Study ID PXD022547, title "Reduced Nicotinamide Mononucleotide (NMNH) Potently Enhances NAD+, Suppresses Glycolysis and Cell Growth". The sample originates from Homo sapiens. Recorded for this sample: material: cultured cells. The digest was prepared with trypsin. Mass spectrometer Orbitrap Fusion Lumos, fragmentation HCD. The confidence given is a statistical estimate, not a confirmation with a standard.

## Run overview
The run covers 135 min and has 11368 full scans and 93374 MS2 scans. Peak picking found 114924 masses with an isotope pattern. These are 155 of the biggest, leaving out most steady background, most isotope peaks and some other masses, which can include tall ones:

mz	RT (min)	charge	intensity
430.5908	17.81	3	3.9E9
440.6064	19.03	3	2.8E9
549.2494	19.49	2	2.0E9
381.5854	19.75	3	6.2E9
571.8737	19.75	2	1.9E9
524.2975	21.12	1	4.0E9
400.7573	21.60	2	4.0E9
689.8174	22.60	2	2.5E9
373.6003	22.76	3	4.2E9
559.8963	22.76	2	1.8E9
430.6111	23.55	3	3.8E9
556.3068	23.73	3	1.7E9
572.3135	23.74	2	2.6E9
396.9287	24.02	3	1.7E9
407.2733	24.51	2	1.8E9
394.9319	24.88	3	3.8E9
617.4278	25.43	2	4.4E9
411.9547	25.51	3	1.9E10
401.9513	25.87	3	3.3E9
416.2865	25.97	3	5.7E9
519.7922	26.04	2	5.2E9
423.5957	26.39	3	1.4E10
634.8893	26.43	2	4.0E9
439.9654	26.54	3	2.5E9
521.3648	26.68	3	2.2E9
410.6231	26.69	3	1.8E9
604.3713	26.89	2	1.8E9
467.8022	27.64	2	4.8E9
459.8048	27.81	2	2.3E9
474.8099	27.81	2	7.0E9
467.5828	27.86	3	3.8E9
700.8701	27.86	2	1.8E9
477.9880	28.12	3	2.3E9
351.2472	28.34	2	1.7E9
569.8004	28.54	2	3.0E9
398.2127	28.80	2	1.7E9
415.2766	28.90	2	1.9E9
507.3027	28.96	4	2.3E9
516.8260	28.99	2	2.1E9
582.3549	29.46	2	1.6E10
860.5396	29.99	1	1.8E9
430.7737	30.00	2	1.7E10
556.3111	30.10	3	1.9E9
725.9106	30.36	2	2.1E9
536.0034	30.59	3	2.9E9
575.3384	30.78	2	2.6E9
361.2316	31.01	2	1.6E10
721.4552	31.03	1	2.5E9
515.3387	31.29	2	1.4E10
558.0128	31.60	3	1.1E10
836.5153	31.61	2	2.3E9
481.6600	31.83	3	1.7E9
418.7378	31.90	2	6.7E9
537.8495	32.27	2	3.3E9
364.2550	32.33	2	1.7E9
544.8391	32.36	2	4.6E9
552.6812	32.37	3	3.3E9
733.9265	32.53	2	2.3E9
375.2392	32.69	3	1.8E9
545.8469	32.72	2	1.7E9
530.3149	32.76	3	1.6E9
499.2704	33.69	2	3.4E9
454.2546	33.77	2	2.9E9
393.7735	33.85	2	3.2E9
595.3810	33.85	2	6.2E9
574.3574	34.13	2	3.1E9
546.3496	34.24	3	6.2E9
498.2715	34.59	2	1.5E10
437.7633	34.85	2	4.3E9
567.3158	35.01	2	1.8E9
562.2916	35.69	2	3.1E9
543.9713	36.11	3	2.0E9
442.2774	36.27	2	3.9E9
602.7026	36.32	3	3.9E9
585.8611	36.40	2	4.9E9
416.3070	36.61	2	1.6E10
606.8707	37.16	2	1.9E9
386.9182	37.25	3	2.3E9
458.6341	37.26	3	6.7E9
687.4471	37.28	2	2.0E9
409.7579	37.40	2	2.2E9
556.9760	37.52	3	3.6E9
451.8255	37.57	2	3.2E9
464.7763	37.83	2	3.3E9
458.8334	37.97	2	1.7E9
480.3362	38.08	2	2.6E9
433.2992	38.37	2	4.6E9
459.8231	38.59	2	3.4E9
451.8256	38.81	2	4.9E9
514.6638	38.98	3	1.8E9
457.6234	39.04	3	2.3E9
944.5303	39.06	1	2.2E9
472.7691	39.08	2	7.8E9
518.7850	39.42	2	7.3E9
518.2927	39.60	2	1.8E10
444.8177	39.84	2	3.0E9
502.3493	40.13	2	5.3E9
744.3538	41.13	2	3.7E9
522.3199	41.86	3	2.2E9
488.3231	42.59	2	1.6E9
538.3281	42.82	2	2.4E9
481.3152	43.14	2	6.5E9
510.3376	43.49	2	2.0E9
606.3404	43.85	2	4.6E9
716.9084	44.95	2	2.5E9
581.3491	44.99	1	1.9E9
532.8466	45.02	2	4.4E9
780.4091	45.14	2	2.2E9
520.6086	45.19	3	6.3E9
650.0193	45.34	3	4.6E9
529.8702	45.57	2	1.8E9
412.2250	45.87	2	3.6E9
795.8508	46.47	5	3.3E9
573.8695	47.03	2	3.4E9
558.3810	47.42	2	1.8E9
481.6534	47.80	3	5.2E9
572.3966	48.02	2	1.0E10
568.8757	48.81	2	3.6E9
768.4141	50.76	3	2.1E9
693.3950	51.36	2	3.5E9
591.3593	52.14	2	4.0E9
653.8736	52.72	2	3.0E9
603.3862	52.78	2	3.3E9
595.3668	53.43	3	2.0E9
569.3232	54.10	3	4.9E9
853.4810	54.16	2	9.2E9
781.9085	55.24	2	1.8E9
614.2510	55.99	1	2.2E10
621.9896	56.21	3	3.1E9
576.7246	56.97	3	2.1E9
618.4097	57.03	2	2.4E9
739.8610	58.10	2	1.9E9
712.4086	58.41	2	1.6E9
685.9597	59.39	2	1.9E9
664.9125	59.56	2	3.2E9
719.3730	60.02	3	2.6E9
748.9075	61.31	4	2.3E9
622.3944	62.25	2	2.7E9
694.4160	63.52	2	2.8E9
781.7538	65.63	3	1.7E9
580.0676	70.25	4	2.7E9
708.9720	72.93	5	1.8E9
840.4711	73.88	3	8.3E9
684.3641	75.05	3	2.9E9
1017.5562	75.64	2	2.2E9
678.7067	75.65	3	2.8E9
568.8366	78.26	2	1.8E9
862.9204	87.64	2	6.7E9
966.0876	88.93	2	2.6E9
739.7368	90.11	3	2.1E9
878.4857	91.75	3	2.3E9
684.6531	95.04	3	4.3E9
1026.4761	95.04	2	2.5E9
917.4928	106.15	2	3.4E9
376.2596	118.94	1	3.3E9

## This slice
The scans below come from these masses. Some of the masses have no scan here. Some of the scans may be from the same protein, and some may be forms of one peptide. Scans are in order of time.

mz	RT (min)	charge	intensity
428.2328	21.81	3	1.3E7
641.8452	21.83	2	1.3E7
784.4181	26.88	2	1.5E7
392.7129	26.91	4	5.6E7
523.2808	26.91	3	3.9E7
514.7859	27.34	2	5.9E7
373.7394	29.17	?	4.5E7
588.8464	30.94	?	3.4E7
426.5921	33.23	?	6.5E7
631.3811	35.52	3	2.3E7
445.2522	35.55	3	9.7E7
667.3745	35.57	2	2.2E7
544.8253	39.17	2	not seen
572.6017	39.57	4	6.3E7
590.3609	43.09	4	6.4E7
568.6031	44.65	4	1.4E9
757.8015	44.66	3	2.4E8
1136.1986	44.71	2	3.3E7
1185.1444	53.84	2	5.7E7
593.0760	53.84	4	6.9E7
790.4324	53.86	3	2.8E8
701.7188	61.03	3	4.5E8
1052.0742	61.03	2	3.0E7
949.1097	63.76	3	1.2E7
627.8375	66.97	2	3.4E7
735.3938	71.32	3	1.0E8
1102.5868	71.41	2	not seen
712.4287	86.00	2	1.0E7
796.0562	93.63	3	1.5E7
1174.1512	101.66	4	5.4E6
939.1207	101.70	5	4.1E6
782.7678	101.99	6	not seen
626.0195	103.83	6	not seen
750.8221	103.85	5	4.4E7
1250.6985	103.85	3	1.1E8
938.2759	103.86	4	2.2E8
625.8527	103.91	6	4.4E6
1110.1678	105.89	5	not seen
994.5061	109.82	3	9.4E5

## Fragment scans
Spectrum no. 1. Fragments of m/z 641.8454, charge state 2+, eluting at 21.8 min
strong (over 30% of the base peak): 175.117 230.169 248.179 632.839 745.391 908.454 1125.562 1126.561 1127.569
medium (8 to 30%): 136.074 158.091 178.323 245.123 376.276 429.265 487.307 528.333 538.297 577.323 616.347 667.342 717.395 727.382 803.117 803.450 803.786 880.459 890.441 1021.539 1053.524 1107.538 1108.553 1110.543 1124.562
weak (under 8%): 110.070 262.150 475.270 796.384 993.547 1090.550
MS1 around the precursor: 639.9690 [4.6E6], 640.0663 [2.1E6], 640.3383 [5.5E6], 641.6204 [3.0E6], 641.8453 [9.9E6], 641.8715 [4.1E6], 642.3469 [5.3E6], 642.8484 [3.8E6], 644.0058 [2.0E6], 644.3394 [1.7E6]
Sequence: EK[TMT6plex]EEYISR - very strong
Fragment ions:
175.117	y1 +R
262.150	y2 +S
538.297	y4 +YI
667.342	y5 +E
796.384	y6 +E
577.323	y7 2+ +K[TMT6plex]
487.307	b2 +EK[TMT6plex]
616.347	b3 +E
745.391	b4 +E
908.454	b5 +Y
1021.539	b6 +I
158.091	y1-NH3
245.123	y2-NH3
727.382	b4-H2O
890.441	b5-H2O
1090.550	b7-H2O
717.395	a4
880.459	a5
993.547	a6
632.839	parent-H2O 2+
136.074	immonium Y
230.169	whole tag

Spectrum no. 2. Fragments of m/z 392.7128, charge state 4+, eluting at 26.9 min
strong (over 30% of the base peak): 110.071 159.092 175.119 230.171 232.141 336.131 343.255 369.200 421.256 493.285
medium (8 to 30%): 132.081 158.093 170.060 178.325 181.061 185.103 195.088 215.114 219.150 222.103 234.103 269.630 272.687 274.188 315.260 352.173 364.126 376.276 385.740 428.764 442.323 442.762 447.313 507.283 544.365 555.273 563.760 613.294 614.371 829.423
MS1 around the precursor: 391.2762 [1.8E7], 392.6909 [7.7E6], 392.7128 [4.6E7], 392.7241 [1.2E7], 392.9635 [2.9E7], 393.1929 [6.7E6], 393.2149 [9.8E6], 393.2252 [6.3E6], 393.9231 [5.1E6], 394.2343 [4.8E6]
Sequence: [TMT6plex]-LVGDRNEWHGR - very strong
Fragment ions:
175.119	y1 +R
232.141	y2 +G
369.200	y3 +H
185.103	y3 2+
555.273	y4 +W
563.760	y9 2+
613.294	y10 2+ +V
343.255	b1 +[TMT6plex]-L
442.323	b2 +V
614.371	b4 +GD
385.740	b5 2+ +R
442.762	b6 2+ +N
507.283	b7 2+ +E
158.093	y1-NH3
215.114	y2-NH3
352.173	y3-NH3
269.630	y4-NH3 2+
315.260	a1
195.088	HG internal
110.071	immonium H
159.092	immonium W
230.171	whole tag

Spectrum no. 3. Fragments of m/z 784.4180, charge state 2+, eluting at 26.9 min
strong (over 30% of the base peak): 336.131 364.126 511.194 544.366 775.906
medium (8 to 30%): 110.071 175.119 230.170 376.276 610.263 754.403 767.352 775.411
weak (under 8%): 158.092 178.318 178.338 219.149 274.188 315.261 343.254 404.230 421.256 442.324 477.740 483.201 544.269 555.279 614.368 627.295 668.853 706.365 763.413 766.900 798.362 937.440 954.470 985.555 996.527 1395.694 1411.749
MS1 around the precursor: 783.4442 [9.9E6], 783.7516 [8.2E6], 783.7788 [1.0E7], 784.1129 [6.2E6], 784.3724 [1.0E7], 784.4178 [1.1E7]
The same neutral mass as scan 2, at another charge and at about the same time. Recurring here: scan 2's b1, b2, b4, y1 and y4.
Sequence: [TMT6plex]-LVGDRNEWHGR - very strong
Fragment ions:
175.119	y1 +R
555.279	y4 +WHG
798.362	y6 +NE
954.470	y7 +R
477.740	y7 2+
343.254	b1 +[TMT6plex]-L
442.324	b2 +V
614.368	b4 +GD
668.853	b9 2+
158.092	y1-NH3
937.440	y7-NH3
996.527	b7-NH3
315.261	a1
775.411	parent-H2O 2+
775.906	parent-NH3 2+
110.071	immonium H
230.170	whole tag

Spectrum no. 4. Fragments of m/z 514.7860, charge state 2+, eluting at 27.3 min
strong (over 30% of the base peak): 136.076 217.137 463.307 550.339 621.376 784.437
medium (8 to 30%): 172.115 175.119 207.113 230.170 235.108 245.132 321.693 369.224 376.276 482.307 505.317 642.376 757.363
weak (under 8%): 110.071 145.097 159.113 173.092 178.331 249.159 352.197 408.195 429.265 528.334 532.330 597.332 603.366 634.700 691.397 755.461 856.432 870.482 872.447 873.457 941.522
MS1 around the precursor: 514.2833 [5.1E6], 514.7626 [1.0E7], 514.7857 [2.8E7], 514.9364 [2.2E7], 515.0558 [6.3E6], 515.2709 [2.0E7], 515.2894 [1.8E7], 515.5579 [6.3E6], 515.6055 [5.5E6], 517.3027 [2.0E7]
Sequence: MIYASSK[TMT6plex] - very strong
Fragment ions:
376.276	y1 +K[TMT6plex]
463.307	y2 +S
550.339	y3 +S
621.376	y4 +A
784.437	y5 +Y
245.132	b2 +MI
408.195	b3 +Y
532.330	y3-H2O
603.366	y4-H2O
217.137	a2
207.113	YA-CO internal
235.108	YA internal
136.076	immonium Y
230.170	whole tag

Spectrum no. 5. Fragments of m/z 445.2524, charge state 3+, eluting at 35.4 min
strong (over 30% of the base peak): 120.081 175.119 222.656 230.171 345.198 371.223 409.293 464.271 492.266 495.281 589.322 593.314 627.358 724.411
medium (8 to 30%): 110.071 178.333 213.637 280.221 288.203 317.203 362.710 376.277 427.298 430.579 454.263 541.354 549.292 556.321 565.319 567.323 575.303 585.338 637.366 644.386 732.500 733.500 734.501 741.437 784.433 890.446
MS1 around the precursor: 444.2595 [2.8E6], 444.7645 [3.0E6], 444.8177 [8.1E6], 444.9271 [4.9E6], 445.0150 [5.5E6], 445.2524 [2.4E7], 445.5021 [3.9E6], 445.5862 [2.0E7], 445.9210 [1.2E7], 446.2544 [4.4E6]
Sequence: [TMT6plex]-DFTPAELRR - very strong
Fragment ions:
175.119	y1 +R
222.656	y3 2+ +LR
644.386	y5 +AE
741.437	y6 +P
371.223	y6 2+
495.281	y8 2+ +FT
345.198	b1 +[TMT6plex]-D
492.266	b2 +F
593.314	b3 +T
890.446	b6 +PAE
556.321	y4-NH3
627.358	y5-NH3
724.411	y6-NH3
362.710	y6-NH3 2+
575.303	b3-H2O
317.203	a1
464.271	a2
565.319	a3
567.323	PAELR internal
120.081	immonium F
230.171	whole tag

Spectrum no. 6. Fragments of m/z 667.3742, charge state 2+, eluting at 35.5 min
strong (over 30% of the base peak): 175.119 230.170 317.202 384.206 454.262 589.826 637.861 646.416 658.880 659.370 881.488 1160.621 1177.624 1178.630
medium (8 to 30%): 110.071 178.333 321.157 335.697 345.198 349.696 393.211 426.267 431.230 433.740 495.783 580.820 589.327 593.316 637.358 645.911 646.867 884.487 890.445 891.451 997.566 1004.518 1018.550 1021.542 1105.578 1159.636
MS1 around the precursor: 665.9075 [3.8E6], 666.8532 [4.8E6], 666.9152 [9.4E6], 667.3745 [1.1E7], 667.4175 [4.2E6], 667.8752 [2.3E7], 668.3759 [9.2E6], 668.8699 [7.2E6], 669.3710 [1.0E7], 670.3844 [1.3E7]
The same neutral mass as scan 5, in a different charge state and at about the same time. The peaks in common include that scan's b1, b3, b6 and y1.
Sequence: [TMT6plex]-DFTPAELRR - very strong
Fragment ions:
175.119	y1 +R
345.198	b1 +[TMT6plex]-D
593.316	b3 +FT
890.445	b6 +PAE
1159.636	b8 +LR
317.202	a1
230.170	whole tag

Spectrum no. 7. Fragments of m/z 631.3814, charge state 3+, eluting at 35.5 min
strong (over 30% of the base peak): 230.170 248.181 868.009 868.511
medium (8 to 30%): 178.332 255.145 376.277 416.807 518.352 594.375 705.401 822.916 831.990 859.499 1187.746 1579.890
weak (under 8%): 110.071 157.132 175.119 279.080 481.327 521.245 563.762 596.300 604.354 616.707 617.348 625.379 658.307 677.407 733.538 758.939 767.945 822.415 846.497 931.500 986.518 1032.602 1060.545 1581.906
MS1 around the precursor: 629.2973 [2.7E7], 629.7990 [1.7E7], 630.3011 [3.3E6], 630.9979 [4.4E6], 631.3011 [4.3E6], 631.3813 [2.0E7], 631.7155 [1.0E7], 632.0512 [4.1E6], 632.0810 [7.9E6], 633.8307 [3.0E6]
Sequence: [TMT6plex]-K[Lactyl]SSTPEEVK[TMT6plex]K[TMT6plex] - moderate
Fragment ions:
376.277	y1 +K[TMT6plex]
733.538	y2 +K[TMT6plex]
416.807	y3 2+ +V
481.327	y4 2+ +E
1187.746	y6 +PE
594.375	y6 2+
604.354	b3 +[TMT6plex]-K[Lactyl]SS
705.401	b4 +T
931.500	b6 +PE
1060.545	b7 +E
758.939	b9 2+ +VK[TMT6plex]
677.407	a4
625.379	parent-H2O 3+
230.170	whole tag

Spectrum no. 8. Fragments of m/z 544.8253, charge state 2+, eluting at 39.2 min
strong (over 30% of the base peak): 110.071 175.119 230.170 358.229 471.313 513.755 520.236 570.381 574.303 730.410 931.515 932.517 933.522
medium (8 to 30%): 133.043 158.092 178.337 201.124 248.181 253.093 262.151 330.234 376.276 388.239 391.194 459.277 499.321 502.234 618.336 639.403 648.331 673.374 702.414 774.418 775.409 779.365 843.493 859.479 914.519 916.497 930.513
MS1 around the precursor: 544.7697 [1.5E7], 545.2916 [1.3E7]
Sequence: [TMT6plex]-QLVC[Carbamidomethyl]LAR - very strong
Fragment ions:
175.119	y1 +R
618.336	y5
358.229	b1 +[TMT6plex]-Q
471.313	b2 +L
570.381	b3 +V
730.410	b4 +C[Carbamidomethyl]
843.493	b5 +L
914.519	b6 +A
158.092	y1-NH3
330.234	a1
702.414	a4
133.043	immonium C(cam)
230.170	whole tag

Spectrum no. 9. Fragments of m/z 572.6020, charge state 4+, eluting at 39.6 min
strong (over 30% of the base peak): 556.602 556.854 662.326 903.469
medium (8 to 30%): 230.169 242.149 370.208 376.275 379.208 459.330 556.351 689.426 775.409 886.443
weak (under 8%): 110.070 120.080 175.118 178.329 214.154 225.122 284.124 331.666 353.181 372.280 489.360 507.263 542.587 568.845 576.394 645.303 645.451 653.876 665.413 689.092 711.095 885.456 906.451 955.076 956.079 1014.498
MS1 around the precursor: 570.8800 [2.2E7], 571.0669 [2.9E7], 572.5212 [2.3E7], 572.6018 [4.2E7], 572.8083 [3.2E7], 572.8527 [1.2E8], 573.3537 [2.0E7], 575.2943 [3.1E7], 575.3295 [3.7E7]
Sequence: [TMT6plex]-M[Oxidation]IYASSK[TMT6plex]DAIK[TMT6plex]K[TMT6plex] - strong
Fragment ions:
376.275	y1 +K[TMT6plex]
459.330	y4 2+ +AIK[TMT6plex]
956.079	y11 2+
556.602	parent-CH4SO 4+
230.169	whole tag
556.854	parent-CH4SO 4+ M+1

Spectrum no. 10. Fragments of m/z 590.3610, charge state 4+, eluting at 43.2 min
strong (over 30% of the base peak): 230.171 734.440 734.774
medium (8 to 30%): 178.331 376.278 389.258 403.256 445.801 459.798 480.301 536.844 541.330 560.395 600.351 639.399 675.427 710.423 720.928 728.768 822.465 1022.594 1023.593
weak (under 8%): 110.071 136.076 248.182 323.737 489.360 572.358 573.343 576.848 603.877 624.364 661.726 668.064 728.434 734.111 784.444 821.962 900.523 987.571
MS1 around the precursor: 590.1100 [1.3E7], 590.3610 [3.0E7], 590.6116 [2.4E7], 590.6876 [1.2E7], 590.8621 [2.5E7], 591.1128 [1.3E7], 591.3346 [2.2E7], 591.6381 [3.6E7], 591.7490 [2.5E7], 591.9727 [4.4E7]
Sequence: [TMT6plex]-SK[TMT6plex]MIYASSK[TMT6plex]DAIK[TMT6plex] - very strong
Fragment ions:
376.278	y1 +K[TMT6plex]
489.360	y2 +I
560.395	y3 +A
675.427	y4 +D
603.877	y7 2+ +SSK[TMT6plex]
639.399	y8 2+ +A
720.928	y9 2+ +Y
403.256	b3 2+ +[TMT6plex]-SK[TMT6plex]M
459.798	b4 2+ +I
541.330	b5 2+ +Y
576.848	b6 2+ +A
600.351	b10 3+
661.726	b12 3+ +AI
136.076	immonium Y
230.171	whole tag

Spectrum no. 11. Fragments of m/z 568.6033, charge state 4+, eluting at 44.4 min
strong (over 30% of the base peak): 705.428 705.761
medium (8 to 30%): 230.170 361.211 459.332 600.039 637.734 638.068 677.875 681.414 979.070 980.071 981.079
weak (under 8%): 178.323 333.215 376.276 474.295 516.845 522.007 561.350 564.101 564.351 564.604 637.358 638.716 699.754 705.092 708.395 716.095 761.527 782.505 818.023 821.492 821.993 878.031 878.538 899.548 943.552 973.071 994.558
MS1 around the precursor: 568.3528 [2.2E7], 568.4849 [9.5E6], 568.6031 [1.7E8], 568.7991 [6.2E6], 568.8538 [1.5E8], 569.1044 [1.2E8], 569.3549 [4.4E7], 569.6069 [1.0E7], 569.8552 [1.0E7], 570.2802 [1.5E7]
Sequence: [TMT6plex]-MIYASSK[TMT6plex]DAIK[TMT6plex]K[TMT6plex] - very strong
Fragment ions:
376.276	y1 +K[TMT6plex]
459.332	y4 2+ +AIK[TMT6plex]
516.845	y5 2+ +D
782.505	y8 2+ +SSK[TMT6plex]
522.007	y8 3+
818.023	y9 2+ +A
899.548	y10 2+ +Y
600.039	y10 3+
637.734	y11 3+ +I
361.211	b1 +[TMT6plex]-M
474.295	b2 +I
637.358	b3 +Y
708.395	b4 +A
677.875	b8 2+
333.215	a1
564.101	parent-H2O 4+
564.351	parent-NH3 4+
230.170	whole tag
564.604	parent-NH3 4+ M+1
638.068	y11 3+ M+1

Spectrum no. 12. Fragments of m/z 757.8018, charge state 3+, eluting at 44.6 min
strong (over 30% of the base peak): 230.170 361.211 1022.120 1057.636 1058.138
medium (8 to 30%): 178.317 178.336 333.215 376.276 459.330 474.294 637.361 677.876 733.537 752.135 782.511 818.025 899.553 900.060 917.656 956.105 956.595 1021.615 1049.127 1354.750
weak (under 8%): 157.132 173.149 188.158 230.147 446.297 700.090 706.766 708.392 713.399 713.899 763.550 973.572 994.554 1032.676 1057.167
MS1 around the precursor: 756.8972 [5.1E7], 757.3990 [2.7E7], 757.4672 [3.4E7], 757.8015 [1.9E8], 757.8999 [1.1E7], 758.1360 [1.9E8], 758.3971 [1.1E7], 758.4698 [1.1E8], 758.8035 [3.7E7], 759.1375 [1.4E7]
Same neutral mass as scan 11, in a different charge state and at about the same time. The peaks in common include that scan's b3, b4, b8 2+, y1, y4 2+, y8 2+, y9 2+ and y10 2+.
Sequence: [TMT6plex]-MIYASSK[TMT6plex]DAIK[TMT6plex]K[TMT6plex] - very strong
Fragment ions:
376.276	y1 +K[TMT6plex]
733.537	y2 +K[TMT6plex]
917.656	y4 +AI
459.330	y4 2+
1032.676	y5 +D
782.511	y8 2+ +SSK[TMT6plex]
818.025	y9 2+ +A
899.553	y10 2+ +Y
956.105	y11 2+ +I
361.211	b1 +[TMT6plex]-M
474.294	b2 +I
637.361	b3 +Y
708.392	b4 +A
1354.750	b8
677.876	b8 2+
713.399	b9 2+ +A
333.215	a1
446.297	a2
752.135	parent-NH3 3+
230.170	whole tag
713.899	b9 2+ M+1
900.060	y10 2+ M+1

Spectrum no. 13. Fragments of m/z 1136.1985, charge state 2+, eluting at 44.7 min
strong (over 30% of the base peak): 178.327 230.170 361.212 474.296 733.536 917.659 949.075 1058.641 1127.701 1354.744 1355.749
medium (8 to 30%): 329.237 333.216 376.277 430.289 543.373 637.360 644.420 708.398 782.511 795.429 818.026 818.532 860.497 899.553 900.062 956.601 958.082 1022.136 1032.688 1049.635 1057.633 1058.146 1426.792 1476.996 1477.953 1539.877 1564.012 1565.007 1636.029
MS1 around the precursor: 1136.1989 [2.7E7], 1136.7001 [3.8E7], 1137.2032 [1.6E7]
The same neutral mass as scan 12, in a different charge state and at about the same time. Shared peaks include scan 12's b8, y1, y2, y4, y5, y8 2+, y9 2+ and y10 2+.
Sequence: [TMT6plex]-MIYASSK[TMT6plex]DAIK[TMT6plex]K[TMT6plex] - very strong
Fragment ions:
376.277	y1 +K[TMT6plex]
733.536	y2 +K[TMT6plex]
917.659	y4 +AI
1032.688	y5 +D
1564.012	y8 +SSK[TMT6plex]
782.511	y8 2+
818.026	y9 2+ +A
899.553	y10 2+ +Y
361.212	b1 +[TMT6plex]-M
474.296	b2 +I
637.360	b3 +Y
708.398	b4 +A
795.429	b5 +S
1354.744	b8 +SK[TMT6plex]D
333.216	a1
230.170	whole tag
818.532	y9 2+ M+1
900.062	y10 2+ M+1
1355.749	b8 M+1
1565.007	y8 M+1

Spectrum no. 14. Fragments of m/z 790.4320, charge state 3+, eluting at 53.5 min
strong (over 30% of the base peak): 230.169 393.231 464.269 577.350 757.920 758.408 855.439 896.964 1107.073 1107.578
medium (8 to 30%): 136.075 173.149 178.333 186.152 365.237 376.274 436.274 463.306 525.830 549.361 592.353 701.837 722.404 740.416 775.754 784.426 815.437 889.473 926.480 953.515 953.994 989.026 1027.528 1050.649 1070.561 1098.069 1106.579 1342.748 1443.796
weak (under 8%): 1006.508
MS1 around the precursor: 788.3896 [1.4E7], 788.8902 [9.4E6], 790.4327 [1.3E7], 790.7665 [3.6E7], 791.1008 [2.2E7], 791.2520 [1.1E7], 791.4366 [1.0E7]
Sequence: [TMT6plex]-YALYDATYETK[TMT6plex]ESK[TMT6plex] - very strong
Fragment ions:
376.274	y1 +K[TMT6plex]
463.306	y2 +S
592.353	y3 +E
1050.649	y5 +TK[TMT6plex]
525.830	y5 2+
1342.748	y7 +YE
1443.796	y8 +T
722.404	y8 2+
757.920	y9 2+ +A
815.437	y10 2+ +D
896.964	y11 2+ +Y
953.515	y12 2+ +L
989.026	y13 2+ +A
393.231	b1 +[TMT6plex]-Y
464.269	b2 +A
577.350	b3 +L
740.416	b4 +Y
855.439	b5 +D
926.480	b6 +A
1027.528	b7 +T
889.473	b11 2+
953.994	b12 2+ +E
365.237	a1
436.274	a2
549.361	a3
784.426	parent-H2O 3+
136.075	immonium Y
230.169	whole tag

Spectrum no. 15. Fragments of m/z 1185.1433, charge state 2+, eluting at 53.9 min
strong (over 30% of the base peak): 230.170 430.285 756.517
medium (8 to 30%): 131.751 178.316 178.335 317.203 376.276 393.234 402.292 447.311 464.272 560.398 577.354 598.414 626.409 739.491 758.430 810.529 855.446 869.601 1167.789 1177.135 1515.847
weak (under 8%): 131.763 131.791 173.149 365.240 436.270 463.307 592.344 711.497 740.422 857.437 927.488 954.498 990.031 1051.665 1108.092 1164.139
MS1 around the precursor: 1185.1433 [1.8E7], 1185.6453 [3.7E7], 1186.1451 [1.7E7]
Same neutral mass as scan 14, in a different charge state and at about the same time. Shared peaks include that scan's b1, b2, b3, b4, b5, y1, y2 and y3.
Sequence: [TMT6plex]-YALYDATYETK[TMT6plex]ESK[TMT6plex] - very strong
Fragment ions:
376.276	y1 +K[TMT6plex]
463.307	y2 +S
592.344	y3 +E
393.234	b1 +[TMT6plex]-Y
464.272	b2 +A
577.354	b3 +L
740.422	b4 +Y
855.446	b5 +D
365.240	a1
436.270	a2
230.170	whole tag

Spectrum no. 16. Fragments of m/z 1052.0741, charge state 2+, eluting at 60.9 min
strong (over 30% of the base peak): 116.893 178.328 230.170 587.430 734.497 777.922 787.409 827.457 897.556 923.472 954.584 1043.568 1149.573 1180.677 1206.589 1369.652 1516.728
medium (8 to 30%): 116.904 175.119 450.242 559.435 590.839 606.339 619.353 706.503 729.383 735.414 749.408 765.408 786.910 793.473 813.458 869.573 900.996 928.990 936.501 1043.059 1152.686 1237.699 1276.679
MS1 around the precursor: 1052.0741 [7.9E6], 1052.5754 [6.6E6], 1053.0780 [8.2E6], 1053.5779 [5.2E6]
Sequence: [TMT6plex]-K[TMT6plex]FYGPEGPYGVFAGR - very strong
Fragment ions:
175.119	y1 +R
450.242	y4 +FAG
606.339	y6 +GV
923.472	y9 +GPY
1149.573	y11 +PE
1206.589	y12 +G
1369.652	y13 +Y
1516.728	y14 +F
587.430	b1 +[TMT6plex]-K[TMT6plex]
734.497	b2 +F
897.556	b3 +Y
954.584	b4 +G
1180.677	b6 +PE
1237.699	b7 +G
619.353	b7 2+
749.408	b9 2+ +PY
777.922	b10 2+ +G
827.457	b11 2+ +V
900.996	b12 2+ +F
936.501	b13 2+ +A
559.435	a1
706.503	a2
869.573	a3
1152.686	a6
1043.059	parent-H2O 2+
1043.568	parent-NH3 2+
230.170	whole tag

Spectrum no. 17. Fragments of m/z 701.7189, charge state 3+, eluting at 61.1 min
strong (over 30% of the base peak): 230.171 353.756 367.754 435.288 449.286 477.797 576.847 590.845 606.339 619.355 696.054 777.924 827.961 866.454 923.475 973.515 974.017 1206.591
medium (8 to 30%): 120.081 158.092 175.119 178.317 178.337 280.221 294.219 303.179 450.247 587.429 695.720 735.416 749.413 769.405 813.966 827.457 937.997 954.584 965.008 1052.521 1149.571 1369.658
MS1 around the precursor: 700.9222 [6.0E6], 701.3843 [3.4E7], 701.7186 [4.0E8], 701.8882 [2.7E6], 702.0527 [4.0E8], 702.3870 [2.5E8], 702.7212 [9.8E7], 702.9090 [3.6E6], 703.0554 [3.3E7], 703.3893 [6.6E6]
Same neutral mass as scan 16, at another charge and at about the same time. Shared peaks include that scan's b11 2+, y1, y4, y6, y9, y11, y12 and y13.
Sequence: [TMT6plex]-K[TMT6plex]FYGPEGPYGVFAGR - very strong
Fragment ions:
175.119	y1 +R
303.179	y3 +AG
450.247	y4 +F
606.339	y6 +GV
769.405	y7 +Y
866.454	y8 +P
923.475	y9 +G
1052.521	y10 +E
1149.571	y11 +P
1206.591	y12 +G
1369.658	y13 +Y
587.429	b1 +[TMT6plex]-K[TMT6plex]
294.219	b1 2+
367.754	b2 2+ +F
449.286	b3 2+ +Y
954.584	b4 +G
477.797	b4 2+
590.845	b6 2+ +PE
619.355	b7 2+ +G
749.413	b9 2+ +PY
777.924	b10 2+ +G
827.457	b11 2+ +V
158.092	y1-NH3
695.720	parent-H2O 3+
120.081	immonium F
230.171	whole tag
827.961	b11 2+ M+1

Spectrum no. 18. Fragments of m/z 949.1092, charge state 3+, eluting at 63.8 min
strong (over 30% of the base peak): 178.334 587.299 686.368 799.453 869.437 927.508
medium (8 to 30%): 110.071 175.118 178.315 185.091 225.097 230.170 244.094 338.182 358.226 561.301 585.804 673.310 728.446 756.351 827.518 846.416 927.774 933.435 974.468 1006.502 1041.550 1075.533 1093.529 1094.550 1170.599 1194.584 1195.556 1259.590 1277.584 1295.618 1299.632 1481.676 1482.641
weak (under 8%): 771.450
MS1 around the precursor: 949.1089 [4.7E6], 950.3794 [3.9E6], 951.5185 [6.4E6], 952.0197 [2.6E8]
Sequence: no peptide assigned

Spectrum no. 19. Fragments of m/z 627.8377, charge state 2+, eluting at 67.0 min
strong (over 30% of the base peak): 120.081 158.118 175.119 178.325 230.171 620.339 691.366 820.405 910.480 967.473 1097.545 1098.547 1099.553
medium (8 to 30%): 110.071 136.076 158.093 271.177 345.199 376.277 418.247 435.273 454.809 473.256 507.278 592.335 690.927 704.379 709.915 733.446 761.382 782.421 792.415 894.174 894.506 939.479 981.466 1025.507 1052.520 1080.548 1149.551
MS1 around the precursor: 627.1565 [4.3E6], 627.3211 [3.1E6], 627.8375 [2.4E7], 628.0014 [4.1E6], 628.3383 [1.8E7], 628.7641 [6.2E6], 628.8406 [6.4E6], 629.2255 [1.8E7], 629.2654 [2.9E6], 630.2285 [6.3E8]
Sequence: [TMT6plex]-DGAFAEFLR - very strong
Fragment ions:
175.119	y1 +R
435.273	y3 +FL
782.421	y6 +FAE
910.480	y8 +GA
345.199	b1 +[TMT6plex]-D
473.256	b3 +GA
691.366	b5 +FA
820.405	b6 +E
967.473	b7 +F
1080.548	b8 +L
158.093	y1-NH3
271.177	y2-NH3
418.247	y3-NH3
792.415	a6
939.479	a7
120.081	immonium F
230.171	whole tag

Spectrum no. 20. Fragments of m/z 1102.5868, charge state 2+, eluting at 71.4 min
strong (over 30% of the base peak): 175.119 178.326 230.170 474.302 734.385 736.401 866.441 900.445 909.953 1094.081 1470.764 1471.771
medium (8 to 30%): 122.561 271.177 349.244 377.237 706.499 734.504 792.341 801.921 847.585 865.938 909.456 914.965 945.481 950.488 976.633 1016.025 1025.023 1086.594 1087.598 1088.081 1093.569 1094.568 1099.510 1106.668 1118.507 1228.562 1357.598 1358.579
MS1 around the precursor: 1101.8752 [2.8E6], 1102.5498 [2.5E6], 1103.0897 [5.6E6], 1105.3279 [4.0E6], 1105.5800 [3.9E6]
Sequence: [TMT6plex]-FK[TMT6plex]LEESYDMESVLR - very strong
Fragment ions:
175.119	y1 +R
474.302	y4 +SVL
734.385	y6 +ME
1099.510	y9 +SYD
1228.562	y10 +E
1357.598	y11 +E
377.237	b1 +[TMT6plex]-F
734.504	b2 +K[TMT6plex]
847.585	b3 +L
976.633	b4 +E
1470.764	b8
865.938	b10 2+ +ME
909.456	b11 2+ +S
271.177	y2-NH3
900.445	b11-H2O 2+
950.488	b12-NH3 2+
349.244	a1
706.499	a2
1093.569	parent-H2O 2+
1094.081	parent-NH3 2+
230.170	whole tag
909.953	b11 2+ M+1
1471.771	b8 M+1

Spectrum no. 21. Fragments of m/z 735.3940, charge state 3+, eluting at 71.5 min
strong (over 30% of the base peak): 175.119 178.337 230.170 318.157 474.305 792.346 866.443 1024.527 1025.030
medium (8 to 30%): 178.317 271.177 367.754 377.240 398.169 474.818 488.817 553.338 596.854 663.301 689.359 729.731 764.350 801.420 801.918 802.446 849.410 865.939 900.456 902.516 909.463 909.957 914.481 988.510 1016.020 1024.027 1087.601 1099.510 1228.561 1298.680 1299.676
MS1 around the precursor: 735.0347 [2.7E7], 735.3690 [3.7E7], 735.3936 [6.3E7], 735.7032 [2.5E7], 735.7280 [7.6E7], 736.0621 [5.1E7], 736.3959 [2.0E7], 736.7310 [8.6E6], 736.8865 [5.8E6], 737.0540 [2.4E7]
The same neutral mass as scan 20, in a different charge state and at about the same time. Shared peaks include that scan's b1, b10 2+, b11 2+, y1, y4, y9 and y10.
Sequence: [TMT6plex]-FK[TMT6plex]LEESYDMESVLR - very strong
Fragment ions:
175.119	y1 +R
474.305	y4 +SVL
849.410	y7 +DME
1099.510	y9 +SY
1228.561	y10 +E
914.481	y13 2+ +K[TMT6plex]LE
377.240	b1 +[TMT6plex]-F
367.754	b2 2+ +K[TMT6plex]
488.817	b4 2+ +LE
553.338	b5 2+ +E
596.854	b6 2+ +S
801.420	b9 2+ +YDM
865.939	b10 2+ +E
909.463	b11 2+ +S
271.177	y2-NH3
900.456	b11-H2O 2+
729.731	parent-NH3 3+
230.170	whole tag
801.918	b9 2+ M+1
866.443	b10 2+ M+1
909.957	b11 2+ M+1

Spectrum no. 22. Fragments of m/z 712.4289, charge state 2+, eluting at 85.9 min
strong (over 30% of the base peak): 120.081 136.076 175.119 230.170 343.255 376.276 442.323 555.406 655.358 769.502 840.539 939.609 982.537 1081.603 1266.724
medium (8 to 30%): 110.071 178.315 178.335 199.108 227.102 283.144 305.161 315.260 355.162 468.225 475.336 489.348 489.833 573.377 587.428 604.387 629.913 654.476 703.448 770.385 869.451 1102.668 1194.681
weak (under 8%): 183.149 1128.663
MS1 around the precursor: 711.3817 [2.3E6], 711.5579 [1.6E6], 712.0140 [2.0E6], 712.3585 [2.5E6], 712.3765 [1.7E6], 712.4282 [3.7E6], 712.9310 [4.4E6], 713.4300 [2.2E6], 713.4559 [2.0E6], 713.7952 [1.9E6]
Sequence: [TMT6plex]-LVLVN[Deamidated]AVYFR - very strong
Fragment ions:
175.119	y1 +R
655.358	y5
770.385	y6 +N[Deamidated]
869.451	y7 +V
982.537	y8 +L
1081.603	y9 +V
343.255	b1 +[TMT6plex]-L
442.323	b2 +V
555.406	b3 +L
654.476	b4 +V
769.502	b5 +N[Deamidated]
840.539	b6 +A
939.609	b7 +V
1102.668	b8 +Y
305.161	y2-NH3
468.225	y3-NH3
315.260	a1
120.081	immonium F
136.076	immonium Y
230.170	whole tag

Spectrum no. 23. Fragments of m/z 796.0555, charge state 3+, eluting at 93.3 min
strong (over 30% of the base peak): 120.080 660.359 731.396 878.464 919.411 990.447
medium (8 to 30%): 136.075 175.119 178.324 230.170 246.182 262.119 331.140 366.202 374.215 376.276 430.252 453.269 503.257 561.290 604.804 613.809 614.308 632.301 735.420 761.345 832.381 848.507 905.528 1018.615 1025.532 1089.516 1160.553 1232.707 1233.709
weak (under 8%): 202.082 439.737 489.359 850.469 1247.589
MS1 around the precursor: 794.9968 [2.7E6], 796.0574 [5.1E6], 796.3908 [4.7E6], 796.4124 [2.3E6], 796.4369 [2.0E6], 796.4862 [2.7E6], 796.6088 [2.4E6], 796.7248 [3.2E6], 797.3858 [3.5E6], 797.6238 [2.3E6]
Sequence: [TMT6plex]-EAMVAFFNSAVASAEEEQAR - very strong
Fragment ions:
175.119	y1 +R
374.215	y3 +QA
503.257	y4 +E
632.301	y5 +E
761.345	y6 +E
832.381	y7 +A
919.411	y8 +S
990.447	y9 +A
1089.516	y10 +V
1160.553	y11 +A
1247.589	y12 +S
430.252	b2 +[TMT6plex]-EA
561.290	b3 +M
660.359	b4 +V
731.396	b5 +A
878.464	b6 +F
1025.532	b7 +F
850.469	a6
202.082	NS internal
262.119	FN internal
120.080	immonium F
230.170	whole tag

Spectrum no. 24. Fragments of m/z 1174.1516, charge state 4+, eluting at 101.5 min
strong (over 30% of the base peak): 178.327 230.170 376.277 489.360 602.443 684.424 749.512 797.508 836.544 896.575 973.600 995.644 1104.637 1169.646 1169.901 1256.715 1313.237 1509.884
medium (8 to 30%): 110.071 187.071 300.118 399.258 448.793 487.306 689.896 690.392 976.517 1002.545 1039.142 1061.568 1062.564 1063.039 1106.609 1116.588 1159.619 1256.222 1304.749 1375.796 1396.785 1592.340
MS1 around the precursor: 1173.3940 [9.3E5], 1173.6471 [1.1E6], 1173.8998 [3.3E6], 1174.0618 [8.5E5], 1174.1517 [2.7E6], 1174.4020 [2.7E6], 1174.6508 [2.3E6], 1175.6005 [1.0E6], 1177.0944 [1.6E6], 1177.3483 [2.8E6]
Sequence: [TMT6plex]-GVQGIIVVNTEGIPIK[TMT6plex]STMDNPTTTQYASLMHSFILK[TMT6plex] picked at isotope +2 - very strong
Fragment ions:
376.277	y1 +K[TMT6plex]
489.360	y2 +L
602.443	y3 +I
749.512	y4 +F
836.544	y5 +S
973.600	y6 +H
487.306	y6 2+
1104.637	y7 +M
1304.749	y9 +SL
1375.796	y10 +A
1061.568	y24 3+
684.424	b5
797.508	b6 +I
896.575	b7 +V
995.644	b8 +V
1509.884	b13
1039.142	b16 2+ +PIK[TMT6plex]
1256.222	b20 2+
1313.237	b21 2+ +N
187.071	EG internal
110.071	immonium H
230.170	whole tag
1256.715	b20 2+ M+1

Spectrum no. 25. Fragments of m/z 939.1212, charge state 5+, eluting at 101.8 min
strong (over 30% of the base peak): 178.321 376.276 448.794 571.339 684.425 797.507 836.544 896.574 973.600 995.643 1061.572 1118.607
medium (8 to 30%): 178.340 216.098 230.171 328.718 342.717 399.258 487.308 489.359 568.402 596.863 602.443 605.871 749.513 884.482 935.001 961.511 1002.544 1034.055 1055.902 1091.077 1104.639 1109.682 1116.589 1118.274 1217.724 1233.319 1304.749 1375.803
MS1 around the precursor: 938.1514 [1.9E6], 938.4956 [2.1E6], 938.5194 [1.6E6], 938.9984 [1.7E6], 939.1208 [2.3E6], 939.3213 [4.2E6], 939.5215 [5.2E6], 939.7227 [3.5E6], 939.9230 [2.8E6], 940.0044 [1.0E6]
Sequence: [TMT6plex]-GVQGIIVVNTEGIPIK[TMT6plex]STMDNPTTTQYASLMHSFILK[TMT6plex] - very strong
Fragment ions:
376.276	y1 +K[TMT6plex]
489.359	y2 +L
602.443	y3 +I
749.513	y4 +F
836.544	y5 +S
973.600	y6 +H
487.308	y6 2+
1104.639	y7 +M
1217.724	y8 +L
1304.749	y9 +S
1375.803	y10 +A
884.482	y13 2+ +TQY
935.001	y14 2+ +T
1034.055	y16 2+ +PT
1091.077	y17 2+ +N
1061.572	y24 3+
1118.274	y26 3+ +GI
571.339	b4
684.425	b5 +I
797.507	b6 +I
896.574	b7 +V
995.643	b8 +V
1109.682	b9 +N
216.098	NT internal
568.402	PIK[TMT6plex] internal
230.171	whole tag
1118.607	y26 3+ M+1

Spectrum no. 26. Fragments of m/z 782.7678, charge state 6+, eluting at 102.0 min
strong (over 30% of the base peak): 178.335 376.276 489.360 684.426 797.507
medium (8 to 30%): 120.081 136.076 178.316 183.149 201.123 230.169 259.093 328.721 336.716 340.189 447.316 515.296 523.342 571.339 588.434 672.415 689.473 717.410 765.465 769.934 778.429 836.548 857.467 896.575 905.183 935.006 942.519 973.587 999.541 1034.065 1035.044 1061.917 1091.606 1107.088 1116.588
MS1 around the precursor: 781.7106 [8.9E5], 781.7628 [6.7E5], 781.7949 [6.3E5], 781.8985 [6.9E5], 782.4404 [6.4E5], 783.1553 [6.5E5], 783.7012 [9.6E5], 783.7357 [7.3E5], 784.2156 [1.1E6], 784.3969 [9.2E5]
The same neutral mass as scan 25, in a different charge state and at about the same time. The peaks in common include scan 25's b5, b6, b7, y1, y2, y5, y14 2+ and y16 2+.
Sequence: [TMT6plex]-GVQGIIVVNTEGIPIK[TMT6plex]STMDNPTTTQYASLMHSFILK[TMT6plex] - strong
Fragment ions:
376.276	y1 +K[TMT6plex]
489.360	y2 +L
836.548	y5 +SFI
769.934	y11 2+
935.006	y14 2+ +TTQ
1034.065	y16 2+ +PT
571.339	b4
684.426	b5 +I
797.507	b6 +I
896.575	b7 +V
201.123	SL internal
120.081	immonium F
136.076	immonium Y
230.169	whole tag

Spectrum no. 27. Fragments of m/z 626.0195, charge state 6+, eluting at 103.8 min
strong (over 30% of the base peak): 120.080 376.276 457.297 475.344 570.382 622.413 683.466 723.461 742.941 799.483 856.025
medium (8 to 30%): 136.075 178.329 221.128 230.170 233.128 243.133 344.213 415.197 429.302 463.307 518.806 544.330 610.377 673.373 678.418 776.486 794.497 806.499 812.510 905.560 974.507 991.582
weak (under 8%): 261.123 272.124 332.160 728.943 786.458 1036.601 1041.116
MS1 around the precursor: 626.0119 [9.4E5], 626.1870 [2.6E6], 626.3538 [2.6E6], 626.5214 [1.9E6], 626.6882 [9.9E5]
Sequence: [TMT6plex]-NIILEEGK[TMT6plex]EILVGDVGQTVDDPYATFVK[TMT6plex] picked at isotope +1 - very strong
Fragment ions:
376.276	y1 +K[TMT6plex]
475.344	y2 +V
622.413	y3 +F
723.461	y4 +T
794.497	y5 +A
344.213	b1 +[TMT6plex]-N
457.297	b2 +I
570.382	b3 +I
683.466	b4 +L
812.510	b5 +E
678.418	b8 2+ +EGK[TMT6plex]
742.941	b9 2+ +E
799.483	b10 2+ +I
856.025	b11 2+ +L
905.560	b12 2+ +V
991.582	b14 2+ +GD
1041.116	b15 2+ +V
776.486	y5-H2O
1036.601	y7-H2O
518.806	y7-H2O 2+
429.302	a2
233.128	PY-CO internal
243.133	LE internal
261.123	PY internal
272.124	VGD internal
332.160	PYA internal
544.330	EGK[TMT6plex] internal
673.373	EEGK[TMT6plex] internal
120.080	immonium F
136.075	immonium Y
230.170	whole tag

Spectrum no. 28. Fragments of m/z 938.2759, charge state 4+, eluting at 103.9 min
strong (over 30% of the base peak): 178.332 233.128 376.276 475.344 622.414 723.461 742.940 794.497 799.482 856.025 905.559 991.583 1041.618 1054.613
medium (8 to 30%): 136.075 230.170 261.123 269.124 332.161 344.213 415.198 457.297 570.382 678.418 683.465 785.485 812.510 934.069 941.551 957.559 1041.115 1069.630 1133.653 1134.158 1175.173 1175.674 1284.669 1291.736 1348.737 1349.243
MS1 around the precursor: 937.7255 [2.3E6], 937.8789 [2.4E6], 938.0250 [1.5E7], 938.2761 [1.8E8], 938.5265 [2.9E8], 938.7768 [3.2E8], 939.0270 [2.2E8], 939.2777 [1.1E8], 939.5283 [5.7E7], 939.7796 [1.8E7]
Sequence: [TMT6plex]-NIILEEGK[TMT6plex]EILVGDVGQTVDDPYATFVK[TMT6plex] - very strong
Fragment ions:
376.276	y1 +K[TMT6plex]
475.344	y2 +V
622.414	y3 +F
723.461	y4 +T
794.497	y5 +A
957.559	y6 +Y
1054.613	y7 +P
1284.669	y9 +DD
344.213	b1 +[TMT6plex]-N
457.297	b2 +I
570.382	b3 +I
683.465	b4 +L
812.510	b5 +E
941.551	b6 +E
678.418	b8 2+ +GK[TMT6plex]
742.940	b9 2+ +E
799.482	b10 2+ +I
856.025	b11 2+ +L
905.559	b12 2+ +V
934.069	b13 2+ +G
991.583	b14 2+ +D
1041.115	b15 2+ +V
1069.630	b16 2+ +G
1133.653	b17 2+ +Q
1348.737	b21 2+
1175.173	b18-H2O 2+
1175.674	b18-NH3 2+
233.128	PY-CO internal
261.123	PY internal
332.161	PYA internal
136.075	immonium Y
230.170	whole tag
1041.618	b15 2+ M+1
1349.243	b21 2+ M+1

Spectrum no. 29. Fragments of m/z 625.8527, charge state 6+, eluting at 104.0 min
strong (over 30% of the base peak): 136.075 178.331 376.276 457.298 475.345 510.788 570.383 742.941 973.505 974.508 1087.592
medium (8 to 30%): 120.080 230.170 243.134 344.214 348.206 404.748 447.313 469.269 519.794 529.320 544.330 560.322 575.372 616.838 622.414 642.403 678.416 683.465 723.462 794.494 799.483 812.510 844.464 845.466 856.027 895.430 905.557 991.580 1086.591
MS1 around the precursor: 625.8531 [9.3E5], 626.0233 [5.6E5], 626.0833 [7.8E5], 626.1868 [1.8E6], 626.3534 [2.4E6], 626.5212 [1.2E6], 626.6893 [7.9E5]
Same neutral mass as scan 28, in a different charge state and at about the same time. Shared peaks include scan 28's b11 2+, b12 2+, b14 2+, y1, y2, y3, y4 and y5.
Sequence: [TMT6plex]-NIILEEGK[TMT6plex]EILVGDVGQTVDDPYATFVK[TMT6plex] - very strong
Fragment ions:
376.276	y1 +K[TMT6plex]
475.345	y2 +V
622.414	y3 +F
723.462	y4 +T
794.494	y5 +A
344.214	b1 +[TMT6plex]-N
457.298	b2 +I
570.383	b3 +I
683.465	b4 +L
812.510	b5 +E
678.416	b8 2+ +EGK[TMT6plex]
742.941	b9 2+ +E
799.483	b10 2+ +I
856.027	b11 2+ +L
905.557	b12 2+ +V
991.580	b14 2+ +GD
243.134	LE internal
544.330	EGK[TMT6plex] internal
120.080	immonium F
136.075	immonium Y
230.170	whole tag

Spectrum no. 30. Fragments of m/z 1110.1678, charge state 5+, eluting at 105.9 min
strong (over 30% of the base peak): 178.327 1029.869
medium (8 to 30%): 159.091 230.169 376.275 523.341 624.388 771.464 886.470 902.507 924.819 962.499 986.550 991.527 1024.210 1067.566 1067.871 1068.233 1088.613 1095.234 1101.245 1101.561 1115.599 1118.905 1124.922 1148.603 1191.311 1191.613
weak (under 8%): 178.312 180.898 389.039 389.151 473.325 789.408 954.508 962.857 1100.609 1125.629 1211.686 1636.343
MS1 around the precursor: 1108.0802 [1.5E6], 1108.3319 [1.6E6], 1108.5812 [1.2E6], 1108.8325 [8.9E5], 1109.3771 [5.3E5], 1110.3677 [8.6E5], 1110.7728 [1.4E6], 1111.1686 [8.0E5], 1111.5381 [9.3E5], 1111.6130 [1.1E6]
Sequence: [TMT6plex]-GLATFC[Carbamidomethyl]LDK[TMT6plex]EALK[TMT6plex]DEYDDLSDLTAAQQETLSDWESQFTFK[TMT6plex] picked at isotope +1 - strong
Fragment ions:
376.275	y1 +K[TMT6plex]
523.341	y2 +F
624.388	y3 +T
771.464	y4 +F
986.550	y6 +SQ
1115.599	y7 +E
1125.629	b14 2+
886.470	b17 3+ +EYD
924.819	b18 3+ +D
962.499	b19 3+ +L
991.527	b20 3+ +S
1029.869	b21 3+ +D
1067.566	b22 3+ +L
1101.245	b23 3+ +T
1124.922	b24 3+ +A
1148.603	b25 3+ +A
389.151	C[Carbamidomethyl]LD internal
159.091	immonium W
230.169	whole tag

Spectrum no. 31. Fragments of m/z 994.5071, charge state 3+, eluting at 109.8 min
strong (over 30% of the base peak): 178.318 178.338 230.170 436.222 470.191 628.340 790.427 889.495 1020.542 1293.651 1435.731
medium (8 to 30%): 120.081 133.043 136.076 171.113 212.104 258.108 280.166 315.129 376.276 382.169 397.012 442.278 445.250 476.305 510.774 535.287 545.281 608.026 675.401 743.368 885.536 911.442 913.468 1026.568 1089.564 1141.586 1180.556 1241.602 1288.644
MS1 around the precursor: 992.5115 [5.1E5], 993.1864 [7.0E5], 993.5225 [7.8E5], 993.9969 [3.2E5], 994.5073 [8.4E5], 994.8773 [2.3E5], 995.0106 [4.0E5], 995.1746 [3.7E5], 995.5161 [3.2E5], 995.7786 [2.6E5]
Sequence: no confident match

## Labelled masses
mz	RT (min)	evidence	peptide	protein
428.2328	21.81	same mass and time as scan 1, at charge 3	EK[TMT6plex]EEYISR	GOLGA2
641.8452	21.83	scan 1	EK[TMT6plex]EEYISR	GOLGA2
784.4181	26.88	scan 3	[TMT6plex]-LVGDRNEWHGR	GOLGA2
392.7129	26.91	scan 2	[TMT6plex]-LVGDRNEWHGR	GOLGA2
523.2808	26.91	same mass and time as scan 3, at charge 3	[TMT6plex]-LVGDRNEWHGR	GOLGA2
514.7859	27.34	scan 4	MIYASSK[TMT6plex]	CFL1 (or a close relative)
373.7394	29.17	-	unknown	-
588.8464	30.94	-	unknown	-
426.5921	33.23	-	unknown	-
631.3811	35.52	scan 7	[TMT6plex]-K[Lactyl]SSTPEEVK[TMT6plex]K[TMT6plex] (uncertain)	CFL1, if the peptide is right
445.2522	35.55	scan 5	[TMT6plex]-DFTPAELRR	PGRMC1
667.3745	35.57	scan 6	[TMT6plex]-DFTPAELRR	PGRMC1
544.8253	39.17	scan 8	[TMT6plex]-QLVC[Carbamidomethyl]LAR	ABCC1 (or a close relative)
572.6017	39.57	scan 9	[TMT6plex]-M[Oxidation]IYASSK[TMT6plex]DAIK[TMT6plex]K[TMT6plex]	CFL1 (or a close relative)
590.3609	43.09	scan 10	[TMT6plex]-SK[TMT6plex]MIYASSK[TMT6plex]DAIK[TMT6plex]	CFL1 (or a close relative)
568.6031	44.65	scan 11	[TMT6plex]-MIYASSK[TMT6plex]DAIK[TMT6plex]K[TMT6plex]	CFL1 (or a close relative)
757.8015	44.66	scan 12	[TMT6plex]-MIYASSK[TMT6plex]DAIK[TMT6plex]K[TMT6plex]	CFL1 (or a close relative)
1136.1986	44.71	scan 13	[TMT6plex]-MIYASSK[TMT6plex]DAIK[TMT6plex]K[TMT6plex]	CFL1 (or a close relative)
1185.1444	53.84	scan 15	[TMT6plex]-YALYDATYETK[TMT6plex]ESK[TMT6plex]	CFL1 (or a close relative)
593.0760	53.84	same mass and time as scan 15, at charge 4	[TMT6plex]-YALYDATYETK[TMT6plex]ESK[TMT6plex]	CFL1 (or a close relative)
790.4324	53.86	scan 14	[TMT6plex]-YALYDATYETK[TMT6plex]ESK[TMT6plex]	CFL1 (or a close relative)
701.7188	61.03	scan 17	[TMT6plex]-K[TMT6plex]FYGPEGPYGVFAGR	PGRMC1
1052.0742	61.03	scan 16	[TMT6plex]-K[TMT6plex]FYGPEGPYGVFAGR	PGRMC1
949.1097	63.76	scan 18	unknown	-
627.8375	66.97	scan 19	[TMT6plex]-DGAFAEFLR	ABCC1
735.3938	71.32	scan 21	[TMT6plex]-FK[TMT6plex]LEESYDMESVLR	SERPINB6
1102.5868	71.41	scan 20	[TMT6plex]-FK[TMT6plex]LEESYDMESVLR	SERPINB6
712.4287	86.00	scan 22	[TMT6plex]-LVLVN[Deamidated]AVYFR	SERPINB6
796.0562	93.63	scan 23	[TMT6plex]-EAMVAFFNSAVASAEEEQAR	GOLGA2
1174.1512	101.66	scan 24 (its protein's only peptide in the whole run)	[TMT6plex]-GVQGIIVVNTEGIPIK[TMT6plex]STMDNPTTTQYASLMHSFILK[TMT6plex] picked at isotope +2	DYNLRB1 (rests on one peptide)
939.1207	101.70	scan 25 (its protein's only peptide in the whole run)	[TMT6plex]-GVQGIIVVNTEGIPIK[TMT6plex]STMDNPTTTQYASLMHSFILK[TMT6plex]	DYNLRB1 (rests on one peptide)
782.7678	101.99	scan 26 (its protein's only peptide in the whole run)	[TMT6plex]-GVQGIIVVNTEGIPIK[TMT6plex]STMDNPTTTQYASLMHSFILK[TMT6plex]	DYNLRB1 (rests on one peptide)
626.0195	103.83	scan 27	[TMT6plex]-NIILEEGK[TMT6plex]EILVGDVGQTVDDPYATFVK[TMT6plex] picked at isotope +1	CFL1
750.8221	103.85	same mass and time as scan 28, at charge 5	[TMT6plex]-NIILEEGK[TMT6plex]EILVGDVGQTVDDPYATFVK[TMT6plex]	CFL1
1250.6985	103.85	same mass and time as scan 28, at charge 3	[TMT6plex]-NIILEEGK[TMT6plex]EILVGDVGQTVDDPYATFVK[TMT6plex]	CFL1
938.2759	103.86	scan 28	[TMT6plex]-NIILEEGK[TMT6plex]EILVGDVGQTVDDPYATFVK[TMT6plex]	CFL1
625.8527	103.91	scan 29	[TMT6plex]-NIILEEGK[TMT6plex]EILVGDVGQTVDDPYATFVK[TMT6plex]	CFL1
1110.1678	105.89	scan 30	[TMT6plex]-GLATFC[Carbamidomethyl]LDK[TMT6plex]EALK[TMT6plex]DEYDDLSDLTAAQQETLSDWESQFTFK[TMT6plex] picked at isotope +1	PGRMC1
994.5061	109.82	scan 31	unknown	-

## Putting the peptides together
- Scans 1, 2, 3 and 23: 3 peptides of Golgin subfamily A member 2 (GOLGA2, Q08379). These scans cover residues 734-753, 863-870 and 892-902 of its 1002 residues.
- Scans 4, 9, 10, 11, 12, 13, 14, 15, 27, 28 and 29: 5 peptides of Cofilin-1 (CFL1, P23528). These scans cover residues 46-73, 82-95 and 113-126 of its 166 residues. 4 of the peptides could also come from a close relative. Scan 7 may belong here too.
- Scans 5, 6, 16, 17 and 30: 3 peptides of Membrane-associated progesterone receptor component 1 (PGRMC1, O00264). These scans cover residues 72-80, 105-119 and 124-163 of its 195 residues.
- Scans 8 and 19: 2 peptides of Multidrug resistance-associated protein 1 (ABCC1, P33527). These scans cover residues 859-867 and 1436-1442 of its 1531 residues. 1 of the peptides could also come from a close relative.
- Scans 20, 21 and 22: 2 peptides of Serpin B6 (SERPINB6, P35237). These scans cover residues 161-170 and 274-287 of its 376 residues.